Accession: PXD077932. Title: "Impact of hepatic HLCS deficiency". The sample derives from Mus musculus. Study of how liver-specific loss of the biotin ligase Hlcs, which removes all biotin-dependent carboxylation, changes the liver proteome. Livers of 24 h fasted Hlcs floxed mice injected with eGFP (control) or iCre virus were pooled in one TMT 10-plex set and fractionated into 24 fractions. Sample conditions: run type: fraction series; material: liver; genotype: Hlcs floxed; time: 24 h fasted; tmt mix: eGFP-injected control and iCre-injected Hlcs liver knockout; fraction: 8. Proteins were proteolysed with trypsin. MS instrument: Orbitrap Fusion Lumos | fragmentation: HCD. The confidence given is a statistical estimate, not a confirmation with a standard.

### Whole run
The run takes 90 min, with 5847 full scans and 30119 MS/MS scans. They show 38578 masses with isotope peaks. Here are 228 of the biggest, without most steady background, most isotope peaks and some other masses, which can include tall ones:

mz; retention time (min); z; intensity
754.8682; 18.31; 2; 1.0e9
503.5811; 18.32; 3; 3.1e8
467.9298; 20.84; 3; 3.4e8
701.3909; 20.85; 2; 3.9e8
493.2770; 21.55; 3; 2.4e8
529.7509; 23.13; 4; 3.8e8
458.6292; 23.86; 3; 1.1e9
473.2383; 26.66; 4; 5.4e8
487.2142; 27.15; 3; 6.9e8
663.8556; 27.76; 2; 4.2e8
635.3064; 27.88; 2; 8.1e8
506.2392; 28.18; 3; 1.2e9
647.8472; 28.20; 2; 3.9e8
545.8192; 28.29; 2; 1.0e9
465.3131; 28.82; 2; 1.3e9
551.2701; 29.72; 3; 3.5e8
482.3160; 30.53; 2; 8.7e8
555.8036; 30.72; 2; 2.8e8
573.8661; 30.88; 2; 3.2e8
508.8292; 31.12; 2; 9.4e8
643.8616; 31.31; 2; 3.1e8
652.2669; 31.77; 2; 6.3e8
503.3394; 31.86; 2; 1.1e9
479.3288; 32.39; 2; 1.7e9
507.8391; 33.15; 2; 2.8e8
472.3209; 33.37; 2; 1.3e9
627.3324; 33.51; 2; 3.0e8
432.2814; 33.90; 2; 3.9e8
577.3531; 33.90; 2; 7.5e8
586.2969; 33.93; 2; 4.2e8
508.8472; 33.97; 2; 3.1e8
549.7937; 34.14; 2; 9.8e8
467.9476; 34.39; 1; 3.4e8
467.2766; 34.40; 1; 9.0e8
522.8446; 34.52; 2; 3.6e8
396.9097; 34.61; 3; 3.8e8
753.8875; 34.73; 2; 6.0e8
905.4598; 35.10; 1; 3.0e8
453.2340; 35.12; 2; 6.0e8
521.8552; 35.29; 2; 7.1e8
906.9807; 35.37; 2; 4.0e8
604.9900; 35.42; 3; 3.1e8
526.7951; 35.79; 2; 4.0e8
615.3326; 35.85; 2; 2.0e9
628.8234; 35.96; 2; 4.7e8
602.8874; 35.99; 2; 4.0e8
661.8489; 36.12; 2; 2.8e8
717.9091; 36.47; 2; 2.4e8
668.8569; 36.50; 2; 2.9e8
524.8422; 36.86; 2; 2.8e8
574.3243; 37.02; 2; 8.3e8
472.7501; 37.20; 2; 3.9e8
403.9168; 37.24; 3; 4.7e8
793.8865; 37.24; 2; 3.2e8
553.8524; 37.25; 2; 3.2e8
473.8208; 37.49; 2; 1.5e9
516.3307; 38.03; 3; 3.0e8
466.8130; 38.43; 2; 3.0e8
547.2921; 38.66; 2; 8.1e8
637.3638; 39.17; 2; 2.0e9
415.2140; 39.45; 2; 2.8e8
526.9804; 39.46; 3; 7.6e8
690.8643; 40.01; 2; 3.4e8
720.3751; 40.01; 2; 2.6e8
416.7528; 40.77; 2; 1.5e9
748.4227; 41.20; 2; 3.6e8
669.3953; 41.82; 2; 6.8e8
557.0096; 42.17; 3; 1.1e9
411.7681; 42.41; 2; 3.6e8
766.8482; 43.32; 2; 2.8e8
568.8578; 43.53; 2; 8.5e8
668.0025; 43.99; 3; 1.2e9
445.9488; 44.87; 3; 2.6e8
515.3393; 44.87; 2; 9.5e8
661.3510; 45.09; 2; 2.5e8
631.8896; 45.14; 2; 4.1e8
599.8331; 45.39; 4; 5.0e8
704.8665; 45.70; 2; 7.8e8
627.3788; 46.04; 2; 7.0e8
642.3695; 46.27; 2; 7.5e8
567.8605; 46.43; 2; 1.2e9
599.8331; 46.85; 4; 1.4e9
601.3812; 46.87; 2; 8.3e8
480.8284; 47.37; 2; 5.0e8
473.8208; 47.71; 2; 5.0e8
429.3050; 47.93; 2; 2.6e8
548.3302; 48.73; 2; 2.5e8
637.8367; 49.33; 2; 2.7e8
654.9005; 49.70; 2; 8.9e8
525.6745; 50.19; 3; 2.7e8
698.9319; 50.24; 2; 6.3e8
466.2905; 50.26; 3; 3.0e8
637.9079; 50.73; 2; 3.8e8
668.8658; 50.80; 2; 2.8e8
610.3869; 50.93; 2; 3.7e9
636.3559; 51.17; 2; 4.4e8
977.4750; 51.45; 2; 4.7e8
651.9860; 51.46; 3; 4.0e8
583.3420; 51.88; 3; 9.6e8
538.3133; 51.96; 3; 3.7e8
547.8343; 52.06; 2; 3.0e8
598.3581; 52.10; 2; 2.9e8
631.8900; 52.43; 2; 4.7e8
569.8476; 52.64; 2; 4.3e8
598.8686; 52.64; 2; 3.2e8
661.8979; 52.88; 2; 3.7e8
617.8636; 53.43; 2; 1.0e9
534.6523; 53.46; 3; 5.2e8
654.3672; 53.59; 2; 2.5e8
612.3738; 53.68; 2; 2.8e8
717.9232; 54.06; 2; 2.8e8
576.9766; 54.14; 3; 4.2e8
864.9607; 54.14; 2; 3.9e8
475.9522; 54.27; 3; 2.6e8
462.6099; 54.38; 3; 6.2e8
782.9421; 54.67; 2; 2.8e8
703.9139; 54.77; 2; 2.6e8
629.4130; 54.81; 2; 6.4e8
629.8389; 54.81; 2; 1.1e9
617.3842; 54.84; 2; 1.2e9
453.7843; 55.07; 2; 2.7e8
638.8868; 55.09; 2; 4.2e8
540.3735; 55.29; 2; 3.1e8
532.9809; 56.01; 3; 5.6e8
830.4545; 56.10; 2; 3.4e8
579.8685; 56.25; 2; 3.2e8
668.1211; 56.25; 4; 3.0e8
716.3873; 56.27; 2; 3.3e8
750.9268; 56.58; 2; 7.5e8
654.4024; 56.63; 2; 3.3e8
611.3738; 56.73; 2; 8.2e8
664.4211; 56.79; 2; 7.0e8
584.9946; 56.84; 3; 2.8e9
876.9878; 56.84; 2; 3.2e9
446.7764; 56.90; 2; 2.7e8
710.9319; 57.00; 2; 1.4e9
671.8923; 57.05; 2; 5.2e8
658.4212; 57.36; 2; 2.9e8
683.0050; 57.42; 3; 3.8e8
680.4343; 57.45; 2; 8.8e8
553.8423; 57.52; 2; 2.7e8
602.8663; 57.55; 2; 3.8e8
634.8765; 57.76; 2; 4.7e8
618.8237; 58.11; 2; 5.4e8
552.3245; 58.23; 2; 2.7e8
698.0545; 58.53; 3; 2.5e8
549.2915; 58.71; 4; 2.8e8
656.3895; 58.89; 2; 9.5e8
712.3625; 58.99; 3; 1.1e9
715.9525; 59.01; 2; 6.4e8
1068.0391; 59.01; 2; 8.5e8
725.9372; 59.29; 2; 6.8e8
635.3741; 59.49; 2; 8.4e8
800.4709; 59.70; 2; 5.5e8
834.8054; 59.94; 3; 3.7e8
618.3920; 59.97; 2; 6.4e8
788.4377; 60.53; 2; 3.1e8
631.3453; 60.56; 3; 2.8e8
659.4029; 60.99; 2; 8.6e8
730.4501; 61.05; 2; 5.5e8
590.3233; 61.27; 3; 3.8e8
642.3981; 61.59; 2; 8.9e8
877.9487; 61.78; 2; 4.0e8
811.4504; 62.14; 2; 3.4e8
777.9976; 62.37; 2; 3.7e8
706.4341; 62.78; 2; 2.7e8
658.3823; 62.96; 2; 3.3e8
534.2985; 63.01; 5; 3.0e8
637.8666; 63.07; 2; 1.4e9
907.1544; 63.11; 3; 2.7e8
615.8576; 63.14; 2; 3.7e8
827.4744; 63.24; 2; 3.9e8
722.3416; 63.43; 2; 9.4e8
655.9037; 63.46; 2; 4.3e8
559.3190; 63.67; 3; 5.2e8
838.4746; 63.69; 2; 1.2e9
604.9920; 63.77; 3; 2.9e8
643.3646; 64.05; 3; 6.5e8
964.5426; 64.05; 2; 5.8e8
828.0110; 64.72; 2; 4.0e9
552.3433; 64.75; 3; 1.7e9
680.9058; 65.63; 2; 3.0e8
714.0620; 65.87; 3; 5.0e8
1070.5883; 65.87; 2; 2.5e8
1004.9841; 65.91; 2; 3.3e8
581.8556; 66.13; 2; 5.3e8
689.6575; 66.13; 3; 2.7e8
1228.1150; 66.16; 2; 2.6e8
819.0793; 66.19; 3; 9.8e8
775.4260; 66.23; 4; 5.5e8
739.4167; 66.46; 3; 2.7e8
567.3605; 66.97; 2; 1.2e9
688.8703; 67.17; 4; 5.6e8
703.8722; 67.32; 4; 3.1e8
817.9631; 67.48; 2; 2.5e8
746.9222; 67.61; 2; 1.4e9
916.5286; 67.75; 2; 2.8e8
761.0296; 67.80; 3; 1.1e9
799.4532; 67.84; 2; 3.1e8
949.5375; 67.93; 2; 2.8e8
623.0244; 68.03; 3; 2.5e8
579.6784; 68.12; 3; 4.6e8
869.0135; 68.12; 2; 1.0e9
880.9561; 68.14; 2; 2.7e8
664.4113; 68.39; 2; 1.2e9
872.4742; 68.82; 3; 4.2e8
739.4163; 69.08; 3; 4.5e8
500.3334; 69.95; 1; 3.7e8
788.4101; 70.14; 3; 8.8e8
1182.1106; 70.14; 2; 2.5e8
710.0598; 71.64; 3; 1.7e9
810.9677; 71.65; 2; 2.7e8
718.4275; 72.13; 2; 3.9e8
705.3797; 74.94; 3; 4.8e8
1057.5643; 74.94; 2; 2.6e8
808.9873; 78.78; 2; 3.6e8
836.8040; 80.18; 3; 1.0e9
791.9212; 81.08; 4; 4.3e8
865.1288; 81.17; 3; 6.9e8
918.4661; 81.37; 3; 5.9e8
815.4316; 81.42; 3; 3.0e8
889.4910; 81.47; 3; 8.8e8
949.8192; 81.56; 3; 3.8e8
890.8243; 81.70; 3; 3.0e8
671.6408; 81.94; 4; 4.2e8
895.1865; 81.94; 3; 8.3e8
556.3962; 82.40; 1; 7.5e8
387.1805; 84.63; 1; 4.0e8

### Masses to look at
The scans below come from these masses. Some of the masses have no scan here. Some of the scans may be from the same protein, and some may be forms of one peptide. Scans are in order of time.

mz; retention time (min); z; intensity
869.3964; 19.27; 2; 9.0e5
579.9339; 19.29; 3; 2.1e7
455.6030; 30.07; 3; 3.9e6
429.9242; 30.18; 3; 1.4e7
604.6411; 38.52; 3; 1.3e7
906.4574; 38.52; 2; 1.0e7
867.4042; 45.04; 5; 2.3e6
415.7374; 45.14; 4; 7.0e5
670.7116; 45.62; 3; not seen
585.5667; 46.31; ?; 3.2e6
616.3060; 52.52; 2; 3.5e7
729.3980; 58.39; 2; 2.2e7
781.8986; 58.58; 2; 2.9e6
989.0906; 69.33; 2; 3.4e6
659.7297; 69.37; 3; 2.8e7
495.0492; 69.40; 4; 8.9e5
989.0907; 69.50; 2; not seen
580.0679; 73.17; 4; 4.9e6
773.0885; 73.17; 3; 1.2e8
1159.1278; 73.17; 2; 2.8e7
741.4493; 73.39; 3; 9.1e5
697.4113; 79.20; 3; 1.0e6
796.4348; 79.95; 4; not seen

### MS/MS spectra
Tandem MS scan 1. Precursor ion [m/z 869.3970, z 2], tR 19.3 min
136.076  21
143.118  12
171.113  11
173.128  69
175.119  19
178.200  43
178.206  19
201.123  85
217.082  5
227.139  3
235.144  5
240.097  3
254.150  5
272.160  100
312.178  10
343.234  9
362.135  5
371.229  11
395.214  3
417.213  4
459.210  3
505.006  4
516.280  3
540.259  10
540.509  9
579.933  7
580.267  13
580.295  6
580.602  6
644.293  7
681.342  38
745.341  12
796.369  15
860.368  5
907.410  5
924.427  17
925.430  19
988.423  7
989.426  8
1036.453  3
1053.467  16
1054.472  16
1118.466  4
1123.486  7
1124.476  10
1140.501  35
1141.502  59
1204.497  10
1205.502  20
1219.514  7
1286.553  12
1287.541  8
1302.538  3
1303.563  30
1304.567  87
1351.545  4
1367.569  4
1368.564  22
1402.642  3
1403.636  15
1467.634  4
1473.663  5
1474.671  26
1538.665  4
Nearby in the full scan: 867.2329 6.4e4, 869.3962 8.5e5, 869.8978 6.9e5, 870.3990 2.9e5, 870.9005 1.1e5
Rank 1: TVAVYSEQDTGQM[Oxidation]HR - 99%
Source protein: Pyruvate carboxylase, mitochondrial (Pc, Q05920)
Assigned peaks:
175.119,y1
312.178,y2
459.210,y3
644.293,y5
745.341,y6
860.368,y7
988.423,y8
1204.497,y10
1367.569,y11
201.123,b2
272.160,b3
371.229,b4
395.214,y3-64
580.295,y5-64
681.342,y6-64
796.369,y7-64
924.427,y8-64
1053.467,y9-64
1140.501,y10-64
1303.563,y11-64
1402.642,y12-64
1473.663,y13-64
254.150,b3-18
516.280,b5-18
173.128,a2
343.234,a4
136.076,Imm-Y
925.430,y8-64 iso1
989.426,y8 iso1
1054.472,y9-64 iso1

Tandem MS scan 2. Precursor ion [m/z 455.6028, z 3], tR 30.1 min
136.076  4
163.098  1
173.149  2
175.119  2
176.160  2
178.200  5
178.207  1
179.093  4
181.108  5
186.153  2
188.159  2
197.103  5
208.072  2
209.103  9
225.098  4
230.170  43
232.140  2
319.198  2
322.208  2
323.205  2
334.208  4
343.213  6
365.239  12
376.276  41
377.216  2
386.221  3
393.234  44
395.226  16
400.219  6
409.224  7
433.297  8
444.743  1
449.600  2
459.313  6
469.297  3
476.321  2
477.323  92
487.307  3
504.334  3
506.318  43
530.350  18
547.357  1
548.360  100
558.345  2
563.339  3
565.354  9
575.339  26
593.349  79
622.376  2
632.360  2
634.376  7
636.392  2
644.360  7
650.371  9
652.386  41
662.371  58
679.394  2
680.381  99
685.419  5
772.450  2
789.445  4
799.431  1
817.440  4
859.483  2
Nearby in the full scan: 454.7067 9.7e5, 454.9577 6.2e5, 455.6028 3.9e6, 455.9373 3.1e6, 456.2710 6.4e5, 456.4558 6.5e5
Rank 1: [TMT6plex]-YLSSHATK[TMT6plex] - 99%
Source protein: Ketosamine-3-kinase (Fn3krp, Q8K274)
Assigned peaks:
376.276,y1
477.323,y2
548.360,y3
685.419,y4
343.213,y4^2
772.450,y5
859.483,y6
393.234,b1
506.318,b2
593.349,b3
680.381,b4
817.440,b5
409.224,b5^2
444.743,b6^2
459.313,y2-18
530.350,y3-18
334.208,y4-18^2
575.339,b3-18
662.371,b4-18
799.431,b5-18
400.219,b5-18^2
365.239,a1
565.354,a3
652.386,a4
789.445,a5
449.600,precursor-18^3
181.108,internal HA-28
197.103,internal SH-28
209.103,internal HA
225.098,internal SH
136.076,Imm-Y
230.170,cleaved tag

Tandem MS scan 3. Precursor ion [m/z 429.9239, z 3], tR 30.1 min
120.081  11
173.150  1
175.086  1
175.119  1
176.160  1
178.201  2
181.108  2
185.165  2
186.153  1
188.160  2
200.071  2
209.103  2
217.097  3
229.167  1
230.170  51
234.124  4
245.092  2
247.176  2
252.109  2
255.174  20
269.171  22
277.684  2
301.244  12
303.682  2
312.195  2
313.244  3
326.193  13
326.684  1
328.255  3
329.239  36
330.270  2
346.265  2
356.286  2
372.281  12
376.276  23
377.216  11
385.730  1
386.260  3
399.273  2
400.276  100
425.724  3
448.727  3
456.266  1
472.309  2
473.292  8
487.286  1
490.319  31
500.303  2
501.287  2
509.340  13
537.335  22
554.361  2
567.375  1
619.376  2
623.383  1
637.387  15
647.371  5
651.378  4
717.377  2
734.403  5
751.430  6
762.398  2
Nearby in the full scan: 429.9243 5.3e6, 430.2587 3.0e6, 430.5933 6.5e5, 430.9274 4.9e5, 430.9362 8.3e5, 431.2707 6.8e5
Rank 1: [TMT6plex]-VAHNFNK[TMT6plex] - 99%
Source protein: Pyruvate carboxylase, mitochondrial (Pc, Q05920)
Assigned peaks:
376.276,y1
490.319,y2
637.387,y3
751.430,y4
329.239,b1
400.276,b2
537.335,b3
269.171,b3^2
651.378,b4
326.193,b4^2
472.309,y2-18
473.292,y2-17
619.376,y3-18
734.403,y4-17
301.244,a1
372.281,a2
509.340,a3
623.383,a4
181.108,internal AH-28
209.103,internal AH
252.109,internal HN
120.081,Imm-F
230.170,cleaved tag

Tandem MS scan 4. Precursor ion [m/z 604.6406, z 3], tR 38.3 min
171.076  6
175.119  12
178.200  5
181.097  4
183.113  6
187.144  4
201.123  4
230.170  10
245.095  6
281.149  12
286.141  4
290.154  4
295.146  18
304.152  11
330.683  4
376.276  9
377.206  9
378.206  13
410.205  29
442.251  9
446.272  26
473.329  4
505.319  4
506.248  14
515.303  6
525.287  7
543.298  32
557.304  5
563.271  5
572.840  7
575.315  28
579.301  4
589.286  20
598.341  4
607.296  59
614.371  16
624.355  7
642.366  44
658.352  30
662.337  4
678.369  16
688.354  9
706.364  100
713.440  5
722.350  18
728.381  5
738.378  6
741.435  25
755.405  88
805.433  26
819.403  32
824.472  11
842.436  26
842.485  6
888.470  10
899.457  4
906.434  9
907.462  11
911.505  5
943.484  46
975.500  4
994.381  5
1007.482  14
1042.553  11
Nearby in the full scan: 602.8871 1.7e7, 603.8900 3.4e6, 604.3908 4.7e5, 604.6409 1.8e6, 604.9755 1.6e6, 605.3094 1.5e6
Rank 1: [TMT6plex]-M[Oxidation]ETVVTSPM[Oxidation]EGTIR - 99%
Source protein: Pyruvate carboxylase, mitochondrial (Pc, Q05920)
Assigned peaks:
175.119,y1
446.272,y4
575.315,y5
722.350,y6
819.403,y7
410.205,y7^2
906.434,y8
1007.482,y9
377.206,b1
506.248,b2
607.296,b3
706.364,b4
805.433,b5
557.304,y5-18
658.352,y6-64
755.405,y7-64
378.206,y7-64^2
842.436,y8-64
943.484,y9-64
1042.553,y10-64
442.251,b2-64
543.298,b3-64
589.286,b3-18
642.366,b4-64
688.354,b4-18
741.435,b5-64
842.485,b6-64
888.470,b6-18
975.500,b7-18
579.301,a3
678.369,a4
183.113,internal TV-18
201.123,internal TV
245.095,internal PM[Oxidation]
286.141,internal TSP
230.170,cleaved tag

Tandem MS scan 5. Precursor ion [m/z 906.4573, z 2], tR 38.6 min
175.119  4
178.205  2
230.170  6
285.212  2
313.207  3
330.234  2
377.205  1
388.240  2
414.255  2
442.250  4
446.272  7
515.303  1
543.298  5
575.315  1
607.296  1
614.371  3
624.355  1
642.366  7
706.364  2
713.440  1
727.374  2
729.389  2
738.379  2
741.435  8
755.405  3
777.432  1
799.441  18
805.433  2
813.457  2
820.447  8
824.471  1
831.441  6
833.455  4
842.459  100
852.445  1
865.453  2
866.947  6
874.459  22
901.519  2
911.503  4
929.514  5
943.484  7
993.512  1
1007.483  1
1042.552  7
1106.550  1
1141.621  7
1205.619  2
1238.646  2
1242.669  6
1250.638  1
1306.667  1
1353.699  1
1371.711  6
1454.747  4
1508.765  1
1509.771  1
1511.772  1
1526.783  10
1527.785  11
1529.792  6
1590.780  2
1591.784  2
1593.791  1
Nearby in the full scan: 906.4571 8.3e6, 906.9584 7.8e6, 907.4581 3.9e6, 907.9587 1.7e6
Same neutral mass as scan 4, at another charge and at about the same time. Recurring here: scan 4's b1, b3, b4, b5, y1, y4, y5 and y9.
Rank 1: [TMT6plex]-M[Oxidation]ETVVTSPM[Oxidation]EGTIR - 90%
Source protein: Pyruvate carboxylase, mitochondrial (Pc, Q05920)
Assigned peaks:
175.119,y1
446.272,y4
575.315,y5
1007.483,y9
1106.550,y10
1205.619,y11
1306.667,y12
377.205,b1
607.296,b3
706.364,b4
805.433,b5
993.512,b7
755.405,y7-64
943.484,y9-64
1042.552,y10-64
1141.621,y11-64
1242.669,y12-64
1371.711,y13-64
442.250,b2-64
543.298,b3-64
642.366,b4-64
741.435,b5-64
929.514,b7-64
874.459,precursor-64^2
230.170,cleaved tag

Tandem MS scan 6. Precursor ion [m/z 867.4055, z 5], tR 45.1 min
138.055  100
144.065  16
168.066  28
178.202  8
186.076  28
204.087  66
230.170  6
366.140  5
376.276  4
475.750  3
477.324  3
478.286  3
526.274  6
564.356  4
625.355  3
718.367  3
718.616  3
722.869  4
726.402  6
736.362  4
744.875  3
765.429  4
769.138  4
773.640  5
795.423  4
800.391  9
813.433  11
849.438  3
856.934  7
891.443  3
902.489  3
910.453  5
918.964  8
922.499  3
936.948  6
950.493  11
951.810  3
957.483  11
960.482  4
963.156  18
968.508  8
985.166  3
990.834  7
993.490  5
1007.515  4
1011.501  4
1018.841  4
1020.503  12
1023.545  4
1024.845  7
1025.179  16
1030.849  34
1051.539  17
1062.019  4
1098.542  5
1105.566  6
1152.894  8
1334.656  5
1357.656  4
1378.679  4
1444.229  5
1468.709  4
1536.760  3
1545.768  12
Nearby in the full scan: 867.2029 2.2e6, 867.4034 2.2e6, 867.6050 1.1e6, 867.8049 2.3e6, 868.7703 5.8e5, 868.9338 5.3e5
Rank 1: [TMT6plex]-FTFTSHTPGEHQIC[Carbamidomethyl]LHSNSTK[TMT6plex] plus an N-glycan near 1445 Da; its composition is open, taking the precursor as the M+1 isotope peak - 90%
Source protein: Transmembrane emp24 domain-containing protein 9 (Tmed9, Q99KF1)
Assigned peaks:
376.276,y1
477.324,y2
564.356,y3
765.429,y5
902.489,y6
918.964,y14^2
478.286,b2
625.355,b3
726.402,b4
813.433,b5
950.493,b6
475.750,b6^2
1051.539,b7
526.274,b7^2
1334.656,b10
736.362,b11^2
800.391,b12^2
856.934,b13^2
936.948,b14^2
993.490,b15^2
1062.019,b16^2
910.453,y14-17^2
960.482,y15-18^2
795.423,b5-18
922.499,a6
1023.545,a7
138.055,oxonium HexNAc fragment
144.065,oxonium HexNAc fragment
168.066,oxonium HexNAc-2H2O
186.076,oxonium HexNAc-H2O
204.087,oxonium HexNAc
366.140,oxonium HexHexNAc
963.156,Y0^3
1030.849,Y1^3
1098.542,Y2^3
1444.229,Y0^2
1545.768,Y1^2
230.170,cleaved tag

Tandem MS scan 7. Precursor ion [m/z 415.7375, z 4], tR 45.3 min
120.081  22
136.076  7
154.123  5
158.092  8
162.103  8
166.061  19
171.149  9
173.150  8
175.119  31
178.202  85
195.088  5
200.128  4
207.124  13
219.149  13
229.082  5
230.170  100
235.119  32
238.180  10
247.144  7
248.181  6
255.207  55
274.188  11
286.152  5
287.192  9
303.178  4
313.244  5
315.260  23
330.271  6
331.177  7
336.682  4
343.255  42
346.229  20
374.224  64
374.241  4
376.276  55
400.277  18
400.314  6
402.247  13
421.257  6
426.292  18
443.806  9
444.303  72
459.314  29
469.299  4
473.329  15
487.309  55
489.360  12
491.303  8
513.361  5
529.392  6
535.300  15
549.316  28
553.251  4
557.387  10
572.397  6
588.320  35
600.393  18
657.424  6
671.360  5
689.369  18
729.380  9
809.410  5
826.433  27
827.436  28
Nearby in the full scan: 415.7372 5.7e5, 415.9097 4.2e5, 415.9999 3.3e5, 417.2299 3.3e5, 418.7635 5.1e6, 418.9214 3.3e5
Rank 1: [TMT6plex]-GSLLPHPGHNFVR - 99%
Source protein: Protein YIPF2 (Yipf2, Q99LP8)
Assigned peaks:
175.119,y1
274.188,y2
421.257,y3
535.300,y4
336.682,y5^2
729.380,y6
826.433,y7
287.192,b1
374.224,b2
487.309,b3
600.393,b4
158.092,y1-17
809.410,y7-17
469.299,b3-18
346.229,a2
459.314,a3
572.397,a4
553.251,internal PGHNF
120.081,Imm-F
230.170,cleaved tag
827.436,y7 iso1

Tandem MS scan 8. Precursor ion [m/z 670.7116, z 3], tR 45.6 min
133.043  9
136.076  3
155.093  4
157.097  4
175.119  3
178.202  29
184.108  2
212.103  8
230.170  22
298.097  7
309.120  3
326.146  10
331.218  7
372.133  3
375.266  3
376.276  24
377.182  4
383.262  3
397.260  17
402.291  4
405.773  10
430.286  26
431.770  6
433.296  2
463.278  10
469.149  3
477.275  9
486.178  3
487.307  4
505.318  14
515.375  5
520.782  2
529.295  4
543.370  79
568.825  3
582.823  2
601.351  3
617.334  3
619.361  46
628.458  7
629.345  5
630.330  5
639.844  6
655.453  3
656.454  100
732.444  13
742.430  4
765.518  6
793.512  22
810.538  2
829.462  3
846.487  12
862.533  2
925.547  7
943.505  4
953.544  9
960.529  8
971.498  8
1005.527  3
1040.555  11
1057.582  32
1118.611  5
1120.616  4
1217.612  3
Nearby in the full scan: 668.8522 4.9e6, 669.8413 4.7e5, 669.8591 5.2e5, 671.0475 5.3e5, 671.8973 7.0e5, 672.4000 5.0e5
Rank 1: [TMT6plex]-TVLIHC[Carbamidomethyl]PNNINEK[TMT6plex] - 99%
Source protein: Poly(A) RNA polymerase, mitochondrial (Mtpap, Q9D0D3)
Assigned peaks:
376.276,y1
505.318,y2
619.361,y3
732.444,y4
846.487,y5
960.529,y6
1057.582,y7
529.295,y7^2
1217.612,y8
331.218,b1
430.286,b2
543.370,b3
656.454,b4
793.512,b5
397.260,b5^2
953.544,b6
477.275,b6^2
582.823,b8^2
639.844,b9^2
487.307,y2-18
601.351,y3-18
829.462,y5-17
943.505,y6-17
1040.555,y7-17
520.782,y7-17^2
402.291,a2
515.375,a3
628.458,a4
765.518,a5
925.547,a6
184.108,internal PN-28
212.103,internal PN
298.097,internal HC[Carbamidomethyl]
326.146,internal PNN
372.133,internal C[Carbamidomethyl]PN
486.178,internal C[Carbamidomethyl]PNN
133.043,Imm-C(cam)
230.170,cleaved tag

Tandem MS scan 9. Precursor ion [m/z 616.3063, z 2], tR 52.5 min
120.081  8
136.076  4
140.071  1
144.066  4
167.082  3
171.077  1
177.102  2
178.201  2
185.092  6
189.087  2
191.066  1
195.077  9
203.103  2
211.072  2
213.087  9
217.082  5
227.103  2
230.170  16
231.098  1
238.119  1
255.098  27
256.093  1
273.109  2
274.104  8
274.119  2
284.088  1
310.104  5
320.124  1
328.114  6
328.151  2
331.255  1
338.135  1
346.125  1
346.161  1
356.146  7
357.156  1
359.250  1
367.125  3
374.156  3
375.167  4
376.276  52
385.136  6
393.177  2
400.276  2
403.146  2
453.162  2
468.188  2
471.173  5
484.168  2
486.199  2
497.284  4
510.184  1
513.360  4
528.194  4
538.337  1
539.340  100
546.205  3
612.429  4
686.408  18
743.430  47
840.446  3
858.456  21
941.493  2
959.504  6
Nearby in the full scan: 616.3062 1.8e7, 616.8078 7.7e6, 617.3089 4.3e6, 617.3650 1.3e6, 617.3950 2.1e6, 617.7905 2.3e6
Rank 1: [Acetyl]-TETDGFYK[TMT6plex] - 99%
Source protein: Caspase-6 (Casp6, O08738)
Assigned peaks:
376.276,y1
539.340,y2
686.408,y3
743.430,y4
858.456,y5
959.504,y6
144.066,b1
273.109,b2
374.156,b3
546.205,b5
359.250,y1-17
840.446,y5-18
941.493,y6-18
255.098,b2-18
356.146,b3-18
471.173,b4-18
528.194,b5-18
346.161,a3
189.087,internal TD-28
203.103,internal ET-28
213.087,internal ET-18
217.082,internal TD
231.098,internal ET
256.093,internal TDG-18
274.104,internal TDG
320.124,internal DGF
328.114,internal ETD-18
346.125,internal ETD
403.146,internal ETDG
120.081,Imm-F
136.076,Imm-Y
230.170,cleaved tag

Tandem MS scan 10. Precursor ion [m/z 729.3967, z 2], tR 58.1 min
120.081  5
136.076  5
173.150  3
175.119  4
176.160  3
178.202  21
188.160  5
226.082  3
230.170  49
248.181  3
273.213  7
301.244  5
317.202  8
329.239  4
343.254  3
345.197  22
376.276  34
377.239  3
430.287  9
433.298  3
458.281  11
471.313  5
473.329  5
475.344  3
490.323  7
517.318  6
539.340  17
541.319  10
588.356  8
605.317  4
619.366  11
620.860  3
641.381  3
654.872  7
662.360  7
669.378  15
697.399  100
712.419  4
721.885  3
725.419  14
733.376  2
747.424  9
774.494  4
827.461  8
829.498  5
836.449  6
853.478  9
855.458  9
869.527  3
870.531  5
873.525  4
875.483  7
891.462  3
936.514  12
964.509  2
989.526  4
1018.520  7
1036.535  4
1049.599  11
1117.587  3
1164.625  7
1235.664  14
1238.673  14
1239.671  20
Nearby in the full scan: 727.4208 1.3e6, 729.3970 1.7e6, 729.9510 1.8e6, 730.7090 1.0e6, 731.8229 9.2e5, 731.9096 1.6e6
Rank 1: [TMT6plex]-DLM[Oxidation]QWYK[TMT6plex] - 99%
Source protein: Serine/threonine-protein phosphatase 5 (Ppp5c, Q60676)
Assigned peaks:
376.276,y1
539.340,y2
725.419,y3
853.478,y4
345.197,b1
458.281,b2
605.317,b3
733.376,b4
836.449,y4-17
936.514,y5-64
1049.599,y6-64
541.319,b3-64
669.378,b4-64
855.458,b5-64
1018.520,b6-64
317.202,a1
430.287,a2
697.399,precursor-64^2
136.076,Imm-Y
230.170,cleaved tag

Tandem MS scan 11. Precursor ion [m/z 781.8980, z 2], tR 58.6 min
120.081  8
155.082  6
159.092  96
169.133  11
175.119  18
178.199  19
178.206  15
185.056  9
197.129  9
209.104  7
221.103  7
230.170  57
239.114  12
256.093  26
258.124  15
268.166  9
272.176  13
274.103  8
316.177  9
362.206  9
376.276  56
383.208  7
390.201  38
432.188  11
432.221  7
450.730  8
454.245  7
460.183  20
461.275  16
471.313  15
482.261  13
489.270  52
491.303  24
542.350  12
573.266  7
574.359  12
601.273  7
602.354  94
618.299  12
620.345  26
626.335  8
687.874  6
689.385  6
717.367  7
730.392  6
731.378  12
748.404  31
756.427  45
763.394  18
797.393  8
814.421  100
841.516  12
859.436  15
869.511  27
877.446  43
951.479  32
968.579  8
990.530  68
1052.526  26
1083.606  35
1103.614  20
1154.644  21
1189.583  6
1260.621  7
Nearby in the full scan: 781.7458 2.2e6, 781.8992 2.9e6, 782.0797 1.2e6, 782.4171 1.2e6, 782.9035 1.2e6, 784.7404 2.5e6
Rank 1: DSAWILEQEDK[TMT6plex] - 99%
Source protein: Poly(A) RNA polymerase, mitochondrial (Mtpap, Q9D0D3)
Assigned peaks:
376.276,y1
491.303,y2
620.345,y3
748.404,y4
877.446,y5
990.530,y6
1103.614,y7
274.103,b3
460.183,b4
573.266,b5
730.392,y4-18
731.378,y4-17
859.436,y5-18
185.056,b2-18
256.093,b3-18
432.188,a4
159.092,Imm-W
230.170,cleaved tag

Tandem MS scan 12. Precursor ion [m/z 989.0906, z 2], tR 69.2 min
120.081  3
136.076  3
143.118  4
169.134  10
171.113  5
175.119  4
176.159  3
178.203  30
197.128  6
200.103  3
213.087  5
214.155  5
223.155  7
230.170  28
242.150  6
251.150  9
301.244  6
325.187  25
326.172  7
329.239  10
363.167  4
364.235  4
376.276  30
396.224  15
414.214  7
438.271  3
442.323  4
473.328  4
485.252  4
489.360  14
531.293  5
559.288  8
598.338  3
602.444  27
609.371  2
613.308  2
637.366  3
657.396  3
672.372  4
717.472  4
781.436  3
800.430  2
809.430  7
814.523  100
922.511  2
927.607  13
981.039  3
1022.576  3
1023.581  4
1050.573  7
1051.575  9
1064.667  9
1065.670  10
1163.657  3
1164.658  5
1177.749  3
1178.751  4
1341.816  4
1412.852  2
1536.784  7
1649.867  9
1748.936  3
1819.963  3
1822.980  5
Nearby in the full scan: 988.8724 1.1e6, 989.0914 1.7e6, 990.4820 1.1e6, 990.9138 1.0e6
Rank 1: GLAPVQAYLHIPDIIK[TMT6plex] - 99%
Source protein: Pyruvate carboxylase, mitochondrial (Pc, Q05920)
Assigned peaks:
376.276,y1
489.360,y2
602.444,y3
717.472,y4
814.523,y5
927.607,y6
1064.667,y7
1177.749,y8
171.113,b2
242.150,b3
438.271,b5
637.366,b7
800.430,b8
1050.573,b10
1163.657,b11
143.118,a2
214.155,a3
609.371,a7
1022.576,a10
169.134,internal PV-28
197.128,internal PV
200.103,internal QA
213.087,internal PD
223.155,internal LH-28
251.150,internal LH
325.187,internal PVQ
326.172,internal IPD
363.167,internal QAY
364.235,internal LHI
396.224,internal APVQ
414.214,internal YLH
485.252,internal AYLH
559.288,internal PVQAY
672.372,internal PVQAYL
136.076,Imm-Y
230.170,cleaved tag
1065.670,y7 iso1
1178.751,y8 iso1

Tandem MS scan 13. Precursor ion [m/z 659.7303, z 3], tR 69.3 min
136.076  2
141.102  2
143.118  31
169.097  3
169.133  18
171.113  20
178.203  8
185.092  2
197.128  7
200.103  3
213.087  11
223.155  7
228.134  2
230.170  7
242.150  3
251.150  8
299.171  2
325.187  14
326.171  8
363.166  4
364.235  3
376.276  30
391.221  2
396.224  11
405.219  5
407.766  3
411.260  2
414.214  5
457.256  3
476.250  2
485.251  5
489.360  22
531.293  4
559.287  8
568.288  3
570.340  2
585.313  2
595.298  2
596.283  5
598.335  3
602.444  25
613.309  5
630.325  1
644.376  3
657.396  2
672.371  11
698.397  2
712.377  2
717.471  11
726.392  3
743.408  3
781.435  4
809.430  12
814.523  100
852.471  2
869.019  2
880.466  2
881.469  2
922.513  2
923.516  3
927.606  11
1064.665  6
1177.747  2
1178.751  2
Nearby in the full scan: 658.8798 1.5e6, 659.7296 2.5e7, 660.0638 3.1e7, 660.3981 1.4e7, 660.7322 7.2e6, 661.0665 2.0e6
Same neutral mass as scan 12, in a different charge state and at about the same time. The peaks in common include that scan's y1, y2, y3, y4, y5, y6, y7 and y8.
Rank 1: GLAPVQAYLHIPDIIK[TMT6plex] - 99%
Source protein: Pyruvate carboxylase, mitochondrial (Pc, Q05920)
Assigned peaks:
376.276,y1
489.360,y2
602.444,y3
717.471,y4
814.523,y5
407.766,y5^2
927.606,y6
1064.665,y7
1177.747,y8
171.113,b2
242.150,b3
143.118,a2
141.102,internal AP-28
169.097,internal AP
169.133,internal PV-28
185.092,internal PD-28
197.128,internal PV
200.103,internal QA
213.087,internal PD
223.155,internal LH-28
228.134,internal VQ
251.150,internal LH
299.171,internal VQA
325.187,internal PVQ
326.171,internal IPD
363.166,internal QAY
364.235,internal LHI
396.224,internal APVQ
414.214,internal YLH
476.250,internal QAYL
485.251,internal AYLH
559.287,internal PVQAY
672.371,internal PVQAYL
136.076,Imm-Y
230.170,cleaved tag
1178.751,y8 iso1

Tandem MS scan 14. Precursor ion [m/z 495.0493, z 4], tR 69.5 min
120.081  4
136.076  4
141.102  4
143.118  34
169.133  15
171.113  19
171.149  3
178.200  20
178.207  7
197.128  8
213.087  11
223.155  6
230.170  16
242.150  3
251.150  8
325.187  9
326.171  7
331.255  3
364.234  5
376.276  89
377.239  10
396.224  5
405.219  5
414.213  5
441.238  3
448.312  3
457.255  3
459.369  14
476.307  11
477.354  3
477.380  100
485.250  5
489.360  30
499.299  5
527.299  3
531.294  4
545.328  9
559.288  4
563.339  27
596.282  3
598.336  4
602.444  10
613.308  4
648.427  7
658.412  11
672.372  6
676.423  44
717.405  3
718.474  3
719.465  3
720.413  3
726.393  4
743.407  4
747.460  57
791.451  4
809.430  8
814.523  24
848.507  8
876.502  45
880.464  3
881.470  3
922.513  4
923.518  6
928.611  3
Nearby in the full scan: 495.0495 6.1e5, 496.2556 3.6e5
Same neutral mass as scan 13, at another charge and at about the same time. Recurring here: scan 13's b2, b3, y1, y2, y3 and y5.
Rank 1: GLAPVQAYLHIPDIIK[TMT6plex] - 80%
Source protein: Pyruvate carboxylase, mitochondrial (Pc, Q05920), if the peptide is right
Assigned peaks:
376.276,y1
489.360,y2
602.444,y3
814.523,y5
171.113,b2
242.150,b3
143.118,a2
325.187,internal PVQ
326.171,internal IPD
364.234,internal LHI
396.224,internal APVQ
414.213,internal YLH
485.250,internal AYLH
527.299,internal YLHI
559.288,internal PVQAY
672.372,internal PVQAYL
136.076,Imm-Y
230.170,cleaved tag

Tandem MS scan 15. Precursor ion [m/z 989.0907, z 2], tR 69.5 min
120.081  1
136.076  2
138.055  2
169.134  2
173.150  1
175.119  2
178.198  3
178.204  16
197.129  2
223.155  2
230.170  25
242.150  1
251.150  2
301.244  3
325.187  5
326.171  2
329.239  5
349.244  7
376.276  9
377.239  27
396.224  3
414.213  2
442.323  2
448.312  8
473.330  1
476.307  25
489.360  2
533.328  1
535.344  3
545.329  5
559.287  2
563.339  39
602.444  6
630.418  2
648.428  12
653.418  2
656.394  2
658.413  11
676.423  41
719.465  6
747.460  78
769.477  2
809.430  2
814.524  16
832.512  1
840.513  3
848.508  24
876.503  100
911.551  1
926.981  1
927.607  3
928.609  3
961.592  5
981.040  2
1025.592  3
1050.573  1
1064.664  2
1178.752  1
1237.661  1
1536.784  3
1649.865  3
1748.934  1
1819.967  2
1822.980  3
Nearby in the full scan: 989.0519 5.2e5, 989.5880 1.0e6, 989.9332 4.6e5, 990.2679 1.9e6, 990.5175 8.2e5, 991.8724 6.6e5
Same precursor as scan 12 and at about the same time. Shared peaks include that scan's b3, b10, y1, y2, y3, y5, y6 and y7.
Rank 1: GLAPVQAYLHIPDIIK[TMT6plex] - 65%
Source protein: Pyruvate carboxylase, mitochondrial (Pc, Q05920), if the peptide is right
Assigned peaks:
376.276,y1
489.360,y2
602.444,y3
814.524,y5
927.607,y6
1064.664,y7
242.150,b3
1050.573,b10
136.076,Imm-Y
230.170,cleaved tag
928.609,y6 iso1

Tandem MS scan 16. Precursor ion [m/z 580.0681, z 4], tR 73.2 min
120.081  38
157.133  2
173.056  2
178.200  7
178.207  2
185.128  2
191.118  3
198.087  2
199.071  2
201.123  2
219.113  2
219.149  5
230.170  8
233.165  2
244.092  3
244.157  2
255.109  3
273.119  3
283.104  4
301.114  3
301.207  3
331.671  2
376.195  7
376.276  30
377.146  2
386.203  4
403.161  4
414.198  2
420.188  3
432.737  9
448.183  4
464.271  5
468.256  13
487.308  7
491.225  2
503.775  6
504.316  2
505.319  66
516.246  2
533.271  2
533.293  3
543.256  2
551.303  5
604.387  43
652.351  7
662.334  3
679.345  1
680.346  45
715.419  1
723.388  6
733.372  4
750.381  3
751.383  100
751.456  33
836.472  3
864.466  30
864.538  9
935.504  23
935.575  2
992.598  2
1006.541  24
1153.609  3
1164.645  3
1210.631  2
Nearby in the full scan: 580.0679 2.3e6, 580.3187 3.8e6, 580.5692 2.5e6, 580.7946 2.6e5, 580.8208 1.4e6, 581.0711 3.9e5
Rank 1: [TMT6plex]-AYSEALAAFGN[Deamidated]GALFVEK[TMT6plex] - 98%
Source protein: Pyruvate carboxylase, mitochondrial (Pc, Q05920)
Assigned peaks:
376.276,y1
505.319,y2
604.387,y3
751.456,y4
864.538,y5
935.575,y6
992.598,y7
1164.645,y9
301.207,b1
464.271,b2
551.303,b3
680.346,b4
751.383,b5
864.466,b6
935.504,b7
1006.541,b8
1153.609,b9
1210.631,b10
487.308,y2-18
244.157,y2-18^2
533.293,b3-18
662.334,b4-18
733.372,b5-18
652.351,a4
723.388,a5
836.472,a6
157.133,internal AL-28
173.056,internal GN[Deamidated]
185.128,internal AL
191.118,internal AF-28
219.113,internal AF
244.092,internal N[Deamidated]GA
301.114,internal GN[Deamidated]GA
377.146,internal FGN[Deamidated]G
120.081,Imm-F
230.170,cleaved tag

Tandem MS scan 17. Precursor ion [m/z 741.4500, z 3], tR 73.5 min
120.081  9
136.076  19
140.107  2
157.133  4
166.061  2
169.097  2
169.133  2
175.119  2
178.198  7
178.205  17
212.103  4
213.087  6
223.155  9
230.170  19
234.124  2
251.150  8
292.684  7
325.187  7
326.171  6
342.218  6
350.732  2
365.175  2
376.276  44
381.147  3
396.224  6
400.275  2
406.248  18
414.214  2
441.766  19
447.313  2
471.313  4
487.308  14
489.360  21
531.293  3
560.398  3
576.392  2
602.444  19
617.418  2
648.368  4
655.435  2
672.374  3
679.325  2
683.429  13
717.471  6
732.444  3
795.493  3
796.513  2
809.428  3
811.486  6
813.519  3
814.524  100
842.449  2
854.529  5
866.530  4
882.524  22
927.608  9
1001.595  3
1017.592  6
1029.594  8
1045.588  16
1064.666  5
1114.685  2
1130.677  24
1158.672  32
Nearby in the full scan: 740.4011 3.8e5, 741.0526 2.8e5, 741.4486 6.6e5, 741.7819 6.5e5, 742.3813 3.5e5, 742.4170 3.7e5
Relative to scan 13, this peptide measures about 245.16 Da heavier. The peaks in common include that scan's y1, y2, y3, y4, y5, y6 and y7.
Rank 1: [TMT6plex]-GLAP[Oxidation]VQAYLHIPDIIK[TMT6plex] - 65%
Source protein: Pyruvate carboxylase, mitochondrial (Pc, Q05920), if the peptide is right
Assigned peaks:
376.276,y1
489.360,y2
602.444,y3
717.471,y4
814.524,y5
927.608,y6
1064.666,y7
400.275,b2
471.313,b3
683.429,b5
811.486,b6
882.524,b7
1045.588,b8
1158.672,b9
648.368,b10^2
796.513,y5-18
655.435,a5
854.529,a7
1017.592,a8
1130.677,a9
213.087,internal PD
223.155,internal LH-28
251.150,internal LH
326.171,internal IPD
414.214,internal YLH
136.076,Imm-Y
230.170,cleaved tag

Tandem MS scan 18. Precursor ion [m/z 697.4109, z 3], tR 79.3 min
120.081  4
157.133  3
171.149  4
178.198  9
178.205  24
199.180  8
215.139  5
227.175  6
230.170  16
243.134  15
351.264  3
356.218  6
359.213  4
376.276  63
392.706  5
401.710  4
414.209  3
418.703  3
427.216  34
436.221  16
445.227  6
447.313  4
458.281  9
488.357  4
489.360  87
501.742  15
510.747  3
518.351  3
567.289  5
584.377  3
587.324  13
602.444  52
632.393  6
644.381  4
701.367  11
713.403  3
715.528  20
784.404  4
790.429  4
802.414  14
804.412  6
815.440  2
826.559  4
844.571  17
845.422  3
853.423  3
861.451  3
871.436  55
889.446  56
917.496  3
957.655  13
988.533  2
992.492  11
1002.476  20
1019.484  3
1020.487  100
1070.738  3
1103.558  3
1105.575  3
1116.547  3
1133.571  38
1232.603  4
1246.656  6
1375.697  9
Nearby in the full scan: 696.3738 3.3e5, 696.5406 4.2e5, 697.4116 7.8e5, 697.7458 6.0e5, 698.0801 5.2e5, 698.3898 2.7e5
Rank 1: [TMT6plex]-EVENTSMILELIIK[TMT6plex] - 99%
Source protein: GTPase IMAP family member 4 (Gimap4, Q99JY3)
Assigned peaks:
376.276,y1
489.360,y2
602.444,y3
715.528,y4
844.571,y5
957.655,y6
1070.738,y7
359.213,b1
458.281,b2
587.324,b3
701.367,b4
802.414,b5
889.446,b6
1020.487,b7
1133.571,b8
1246.656,b9
1375.697,b10
826.559,y5-18
784.404,b5-18
871.436,b6-18
1002.476,b7-18
1116.547,b8-17
861.451,a6
992.492,a7
1105.575,a8
199.180,internal IL-28
215.139,internal LE-28
227.175,internal IL
243.134,internal LE
356.218,internal ILE
230.170,cleaved tag
Probably mixed in: [TMT6plex]-TIAEC[Carbamidomethyl]LADELINAAK[TMT6plex], 3+, precursor 697.39. Ions: y2 447.313, y3 518.351, y4 632.393, b4 644.381, b5 804.412, b6 917.496, b7 988.533, b8 1103.558, b9 1232.603

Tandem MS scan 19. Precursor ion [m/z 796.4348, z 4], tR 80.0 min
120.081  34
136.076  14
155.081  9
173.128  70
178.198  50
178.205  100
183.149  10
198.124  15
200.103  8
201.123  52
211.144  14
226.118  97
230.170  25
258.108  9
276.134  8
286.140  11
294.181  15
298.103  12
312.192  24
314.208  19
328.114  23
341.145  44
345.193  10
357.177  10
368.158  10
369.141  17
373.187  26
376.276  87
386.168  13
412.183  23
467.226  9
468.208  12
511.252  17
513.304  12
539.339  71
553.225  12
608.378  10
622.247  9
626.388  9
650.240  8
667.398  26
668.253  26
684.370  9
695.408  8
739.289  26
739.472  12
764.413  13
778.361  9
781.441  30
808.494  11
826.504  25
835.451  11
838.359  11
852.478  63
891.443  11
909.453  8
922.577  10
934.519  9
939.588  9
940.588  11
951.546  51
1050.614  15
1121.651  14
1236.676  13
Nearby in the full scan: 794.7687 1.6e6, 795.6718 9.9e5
Rank 1: TVLLSLQALLAAAEPDDPQDAVVANQYK[TMT6plex] - 90%
Source protein: Ubiquitin-conjugating enzyme E2 K (Ube2k, P61087)
Assigned peaks:
376.276,y1
539.339,y2
667.398,y3
781.441,y4
852.478,y5
951.546,y6
1050.614,y7
1121.651,y8
1236.676,y9
201.123,b2
314.208,b3
826.504,b8
939.588,b9
764.413,y4-17
835.451,y5-17
934.519,y6-17
808.494,b8-18
173.128,a2
198.124,internal PQ-28
200.103,internal QA
226.118,internal PQ
286.140,internal DAV
328.114,internal PDD
341.145,internal DPQ
412.183,internal PQDA
511.252,internal PQDAV
553.225,internal PDDPQ
668.253,internal PDDPQD
136.076,Imm-Y
230.170,cleaved tag
940.588,b9 iso1

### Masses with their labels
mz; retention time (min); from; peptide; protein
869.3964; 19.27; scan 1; TVAVYSEQDTGQM[Oxidation]HR; Pc
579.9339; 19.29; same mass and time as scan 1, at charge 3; TVAVYSEQDTGQM[Oxidation]HR; Pc
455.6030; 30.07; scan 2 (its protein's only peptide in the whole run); [TMT6plex]-YLSSHATK[TMT6plex]; Fn3krp (rests on one peptide)
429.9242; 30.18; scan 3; [TMT6plex]-VAHNFNK[TMT6plex]; Pc
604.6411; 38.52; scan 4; [TMT6plex]-M[Oxidation]ETVVTSPM[Oxidation]EGTIR; Pc
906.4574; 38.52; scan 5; [TMT6plex]-M[Oxidation]ETVVTSPM[Oxidation]EGTIR; Pc
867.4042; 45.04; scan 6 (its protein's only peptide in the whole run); [TMT6plex]-FTFTSHTPGEHQIC[Carbamidomethyl]LHSNSTK[TMT6plex] carrying about 1445 Da of N-glycan of unsettled composition, taking the precursor as the M+1 isotope peak; Tmed9 (rests on one peptide)
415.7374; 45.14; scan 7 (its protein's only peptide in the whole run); [TMT6plex]-GSLLPHPGHNFVR; Yipf2 (rests on one peptide)
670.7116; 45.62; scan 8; [TMT6plex]-TVLIHC[Carbamidomethyl]PNNINEK[TMT6plex]; Mtpap
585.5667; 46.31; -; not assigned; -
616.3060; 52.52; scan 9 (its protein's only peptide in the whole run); [Acetyl]-TETDGFYK[TMT6plex]; Casp6 (rests on one peptide)
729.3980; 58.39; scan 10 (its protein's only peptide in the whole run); [TMT6plex]-DLM[Oxidation]QWYK[TMT6plex]; Ppp5c (rests on one peptide)
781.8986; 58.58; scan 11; DSAWILEQEDK[TMT6plex]; Mtpap
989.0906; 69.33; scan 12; GLAPVQAYLHIPDIIK[TMT6plex]; Pc
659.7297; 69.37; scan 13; GLAPVQAYLHIPDIIK[TMT6plex]; Pc
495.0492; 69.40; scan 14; GLAPVQAYLHIPDIIK[TMT6plex] (uncertain); Pc, if the peptide is right
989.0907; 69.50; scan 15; GLAPVQAYLHIPDIIK[TMT6plex] (uncertain); Pc, if the peptide is right
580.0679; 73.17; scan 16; [TMT6plex]-AYSEALAAFGN[Deamidated]GALFVEK[TMT6plex]; Pc
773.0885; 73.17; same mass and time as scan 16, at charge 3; [TMT6plex]-AYSEALAAFGN[Deamidated]GALFVEK[TMT6plex]; Pc
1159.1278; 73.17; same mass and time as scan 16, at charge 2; [TMT6plex]-AYSEALAAFGN[Deamidated]GALFVEK[TMT6plex]; Pc
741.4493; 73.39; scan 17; [TMT6plex]-GLAP[Oxidation]VQAYLHIPDIIK[TMT6plex] (uncertain); Pc, if the peptide is right
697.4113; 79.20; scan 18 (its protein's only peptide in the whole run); [TMT6plex]-EVENTSMILELIIK[TMT6plex]; Gimap4 (rests on one peptide)
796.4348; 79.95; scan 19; TVLLSLQALLAAAEPDDPQDAVVANQYK[TMT6plex]; Ube2k

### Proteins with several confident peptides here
- Scans 1, 3, 4, 5, 12, 13 and 16: 5 peptides of Pyruvate carboxylase, mitochondrial (Pc, Q05920). These scans cover residues 63-77, 89-104, 220-237, 594-600 and 1145-1158 of its 1178 residues. Scans 14, 15 and 17 may belong here too.
- Scans 8 and 11: 2 peptides of Poly(A) RNA polymerase, mitochondrial (Mtpap, Q9D0D3). These scans cover residues 77-89 and 507-517 of its 585 residues.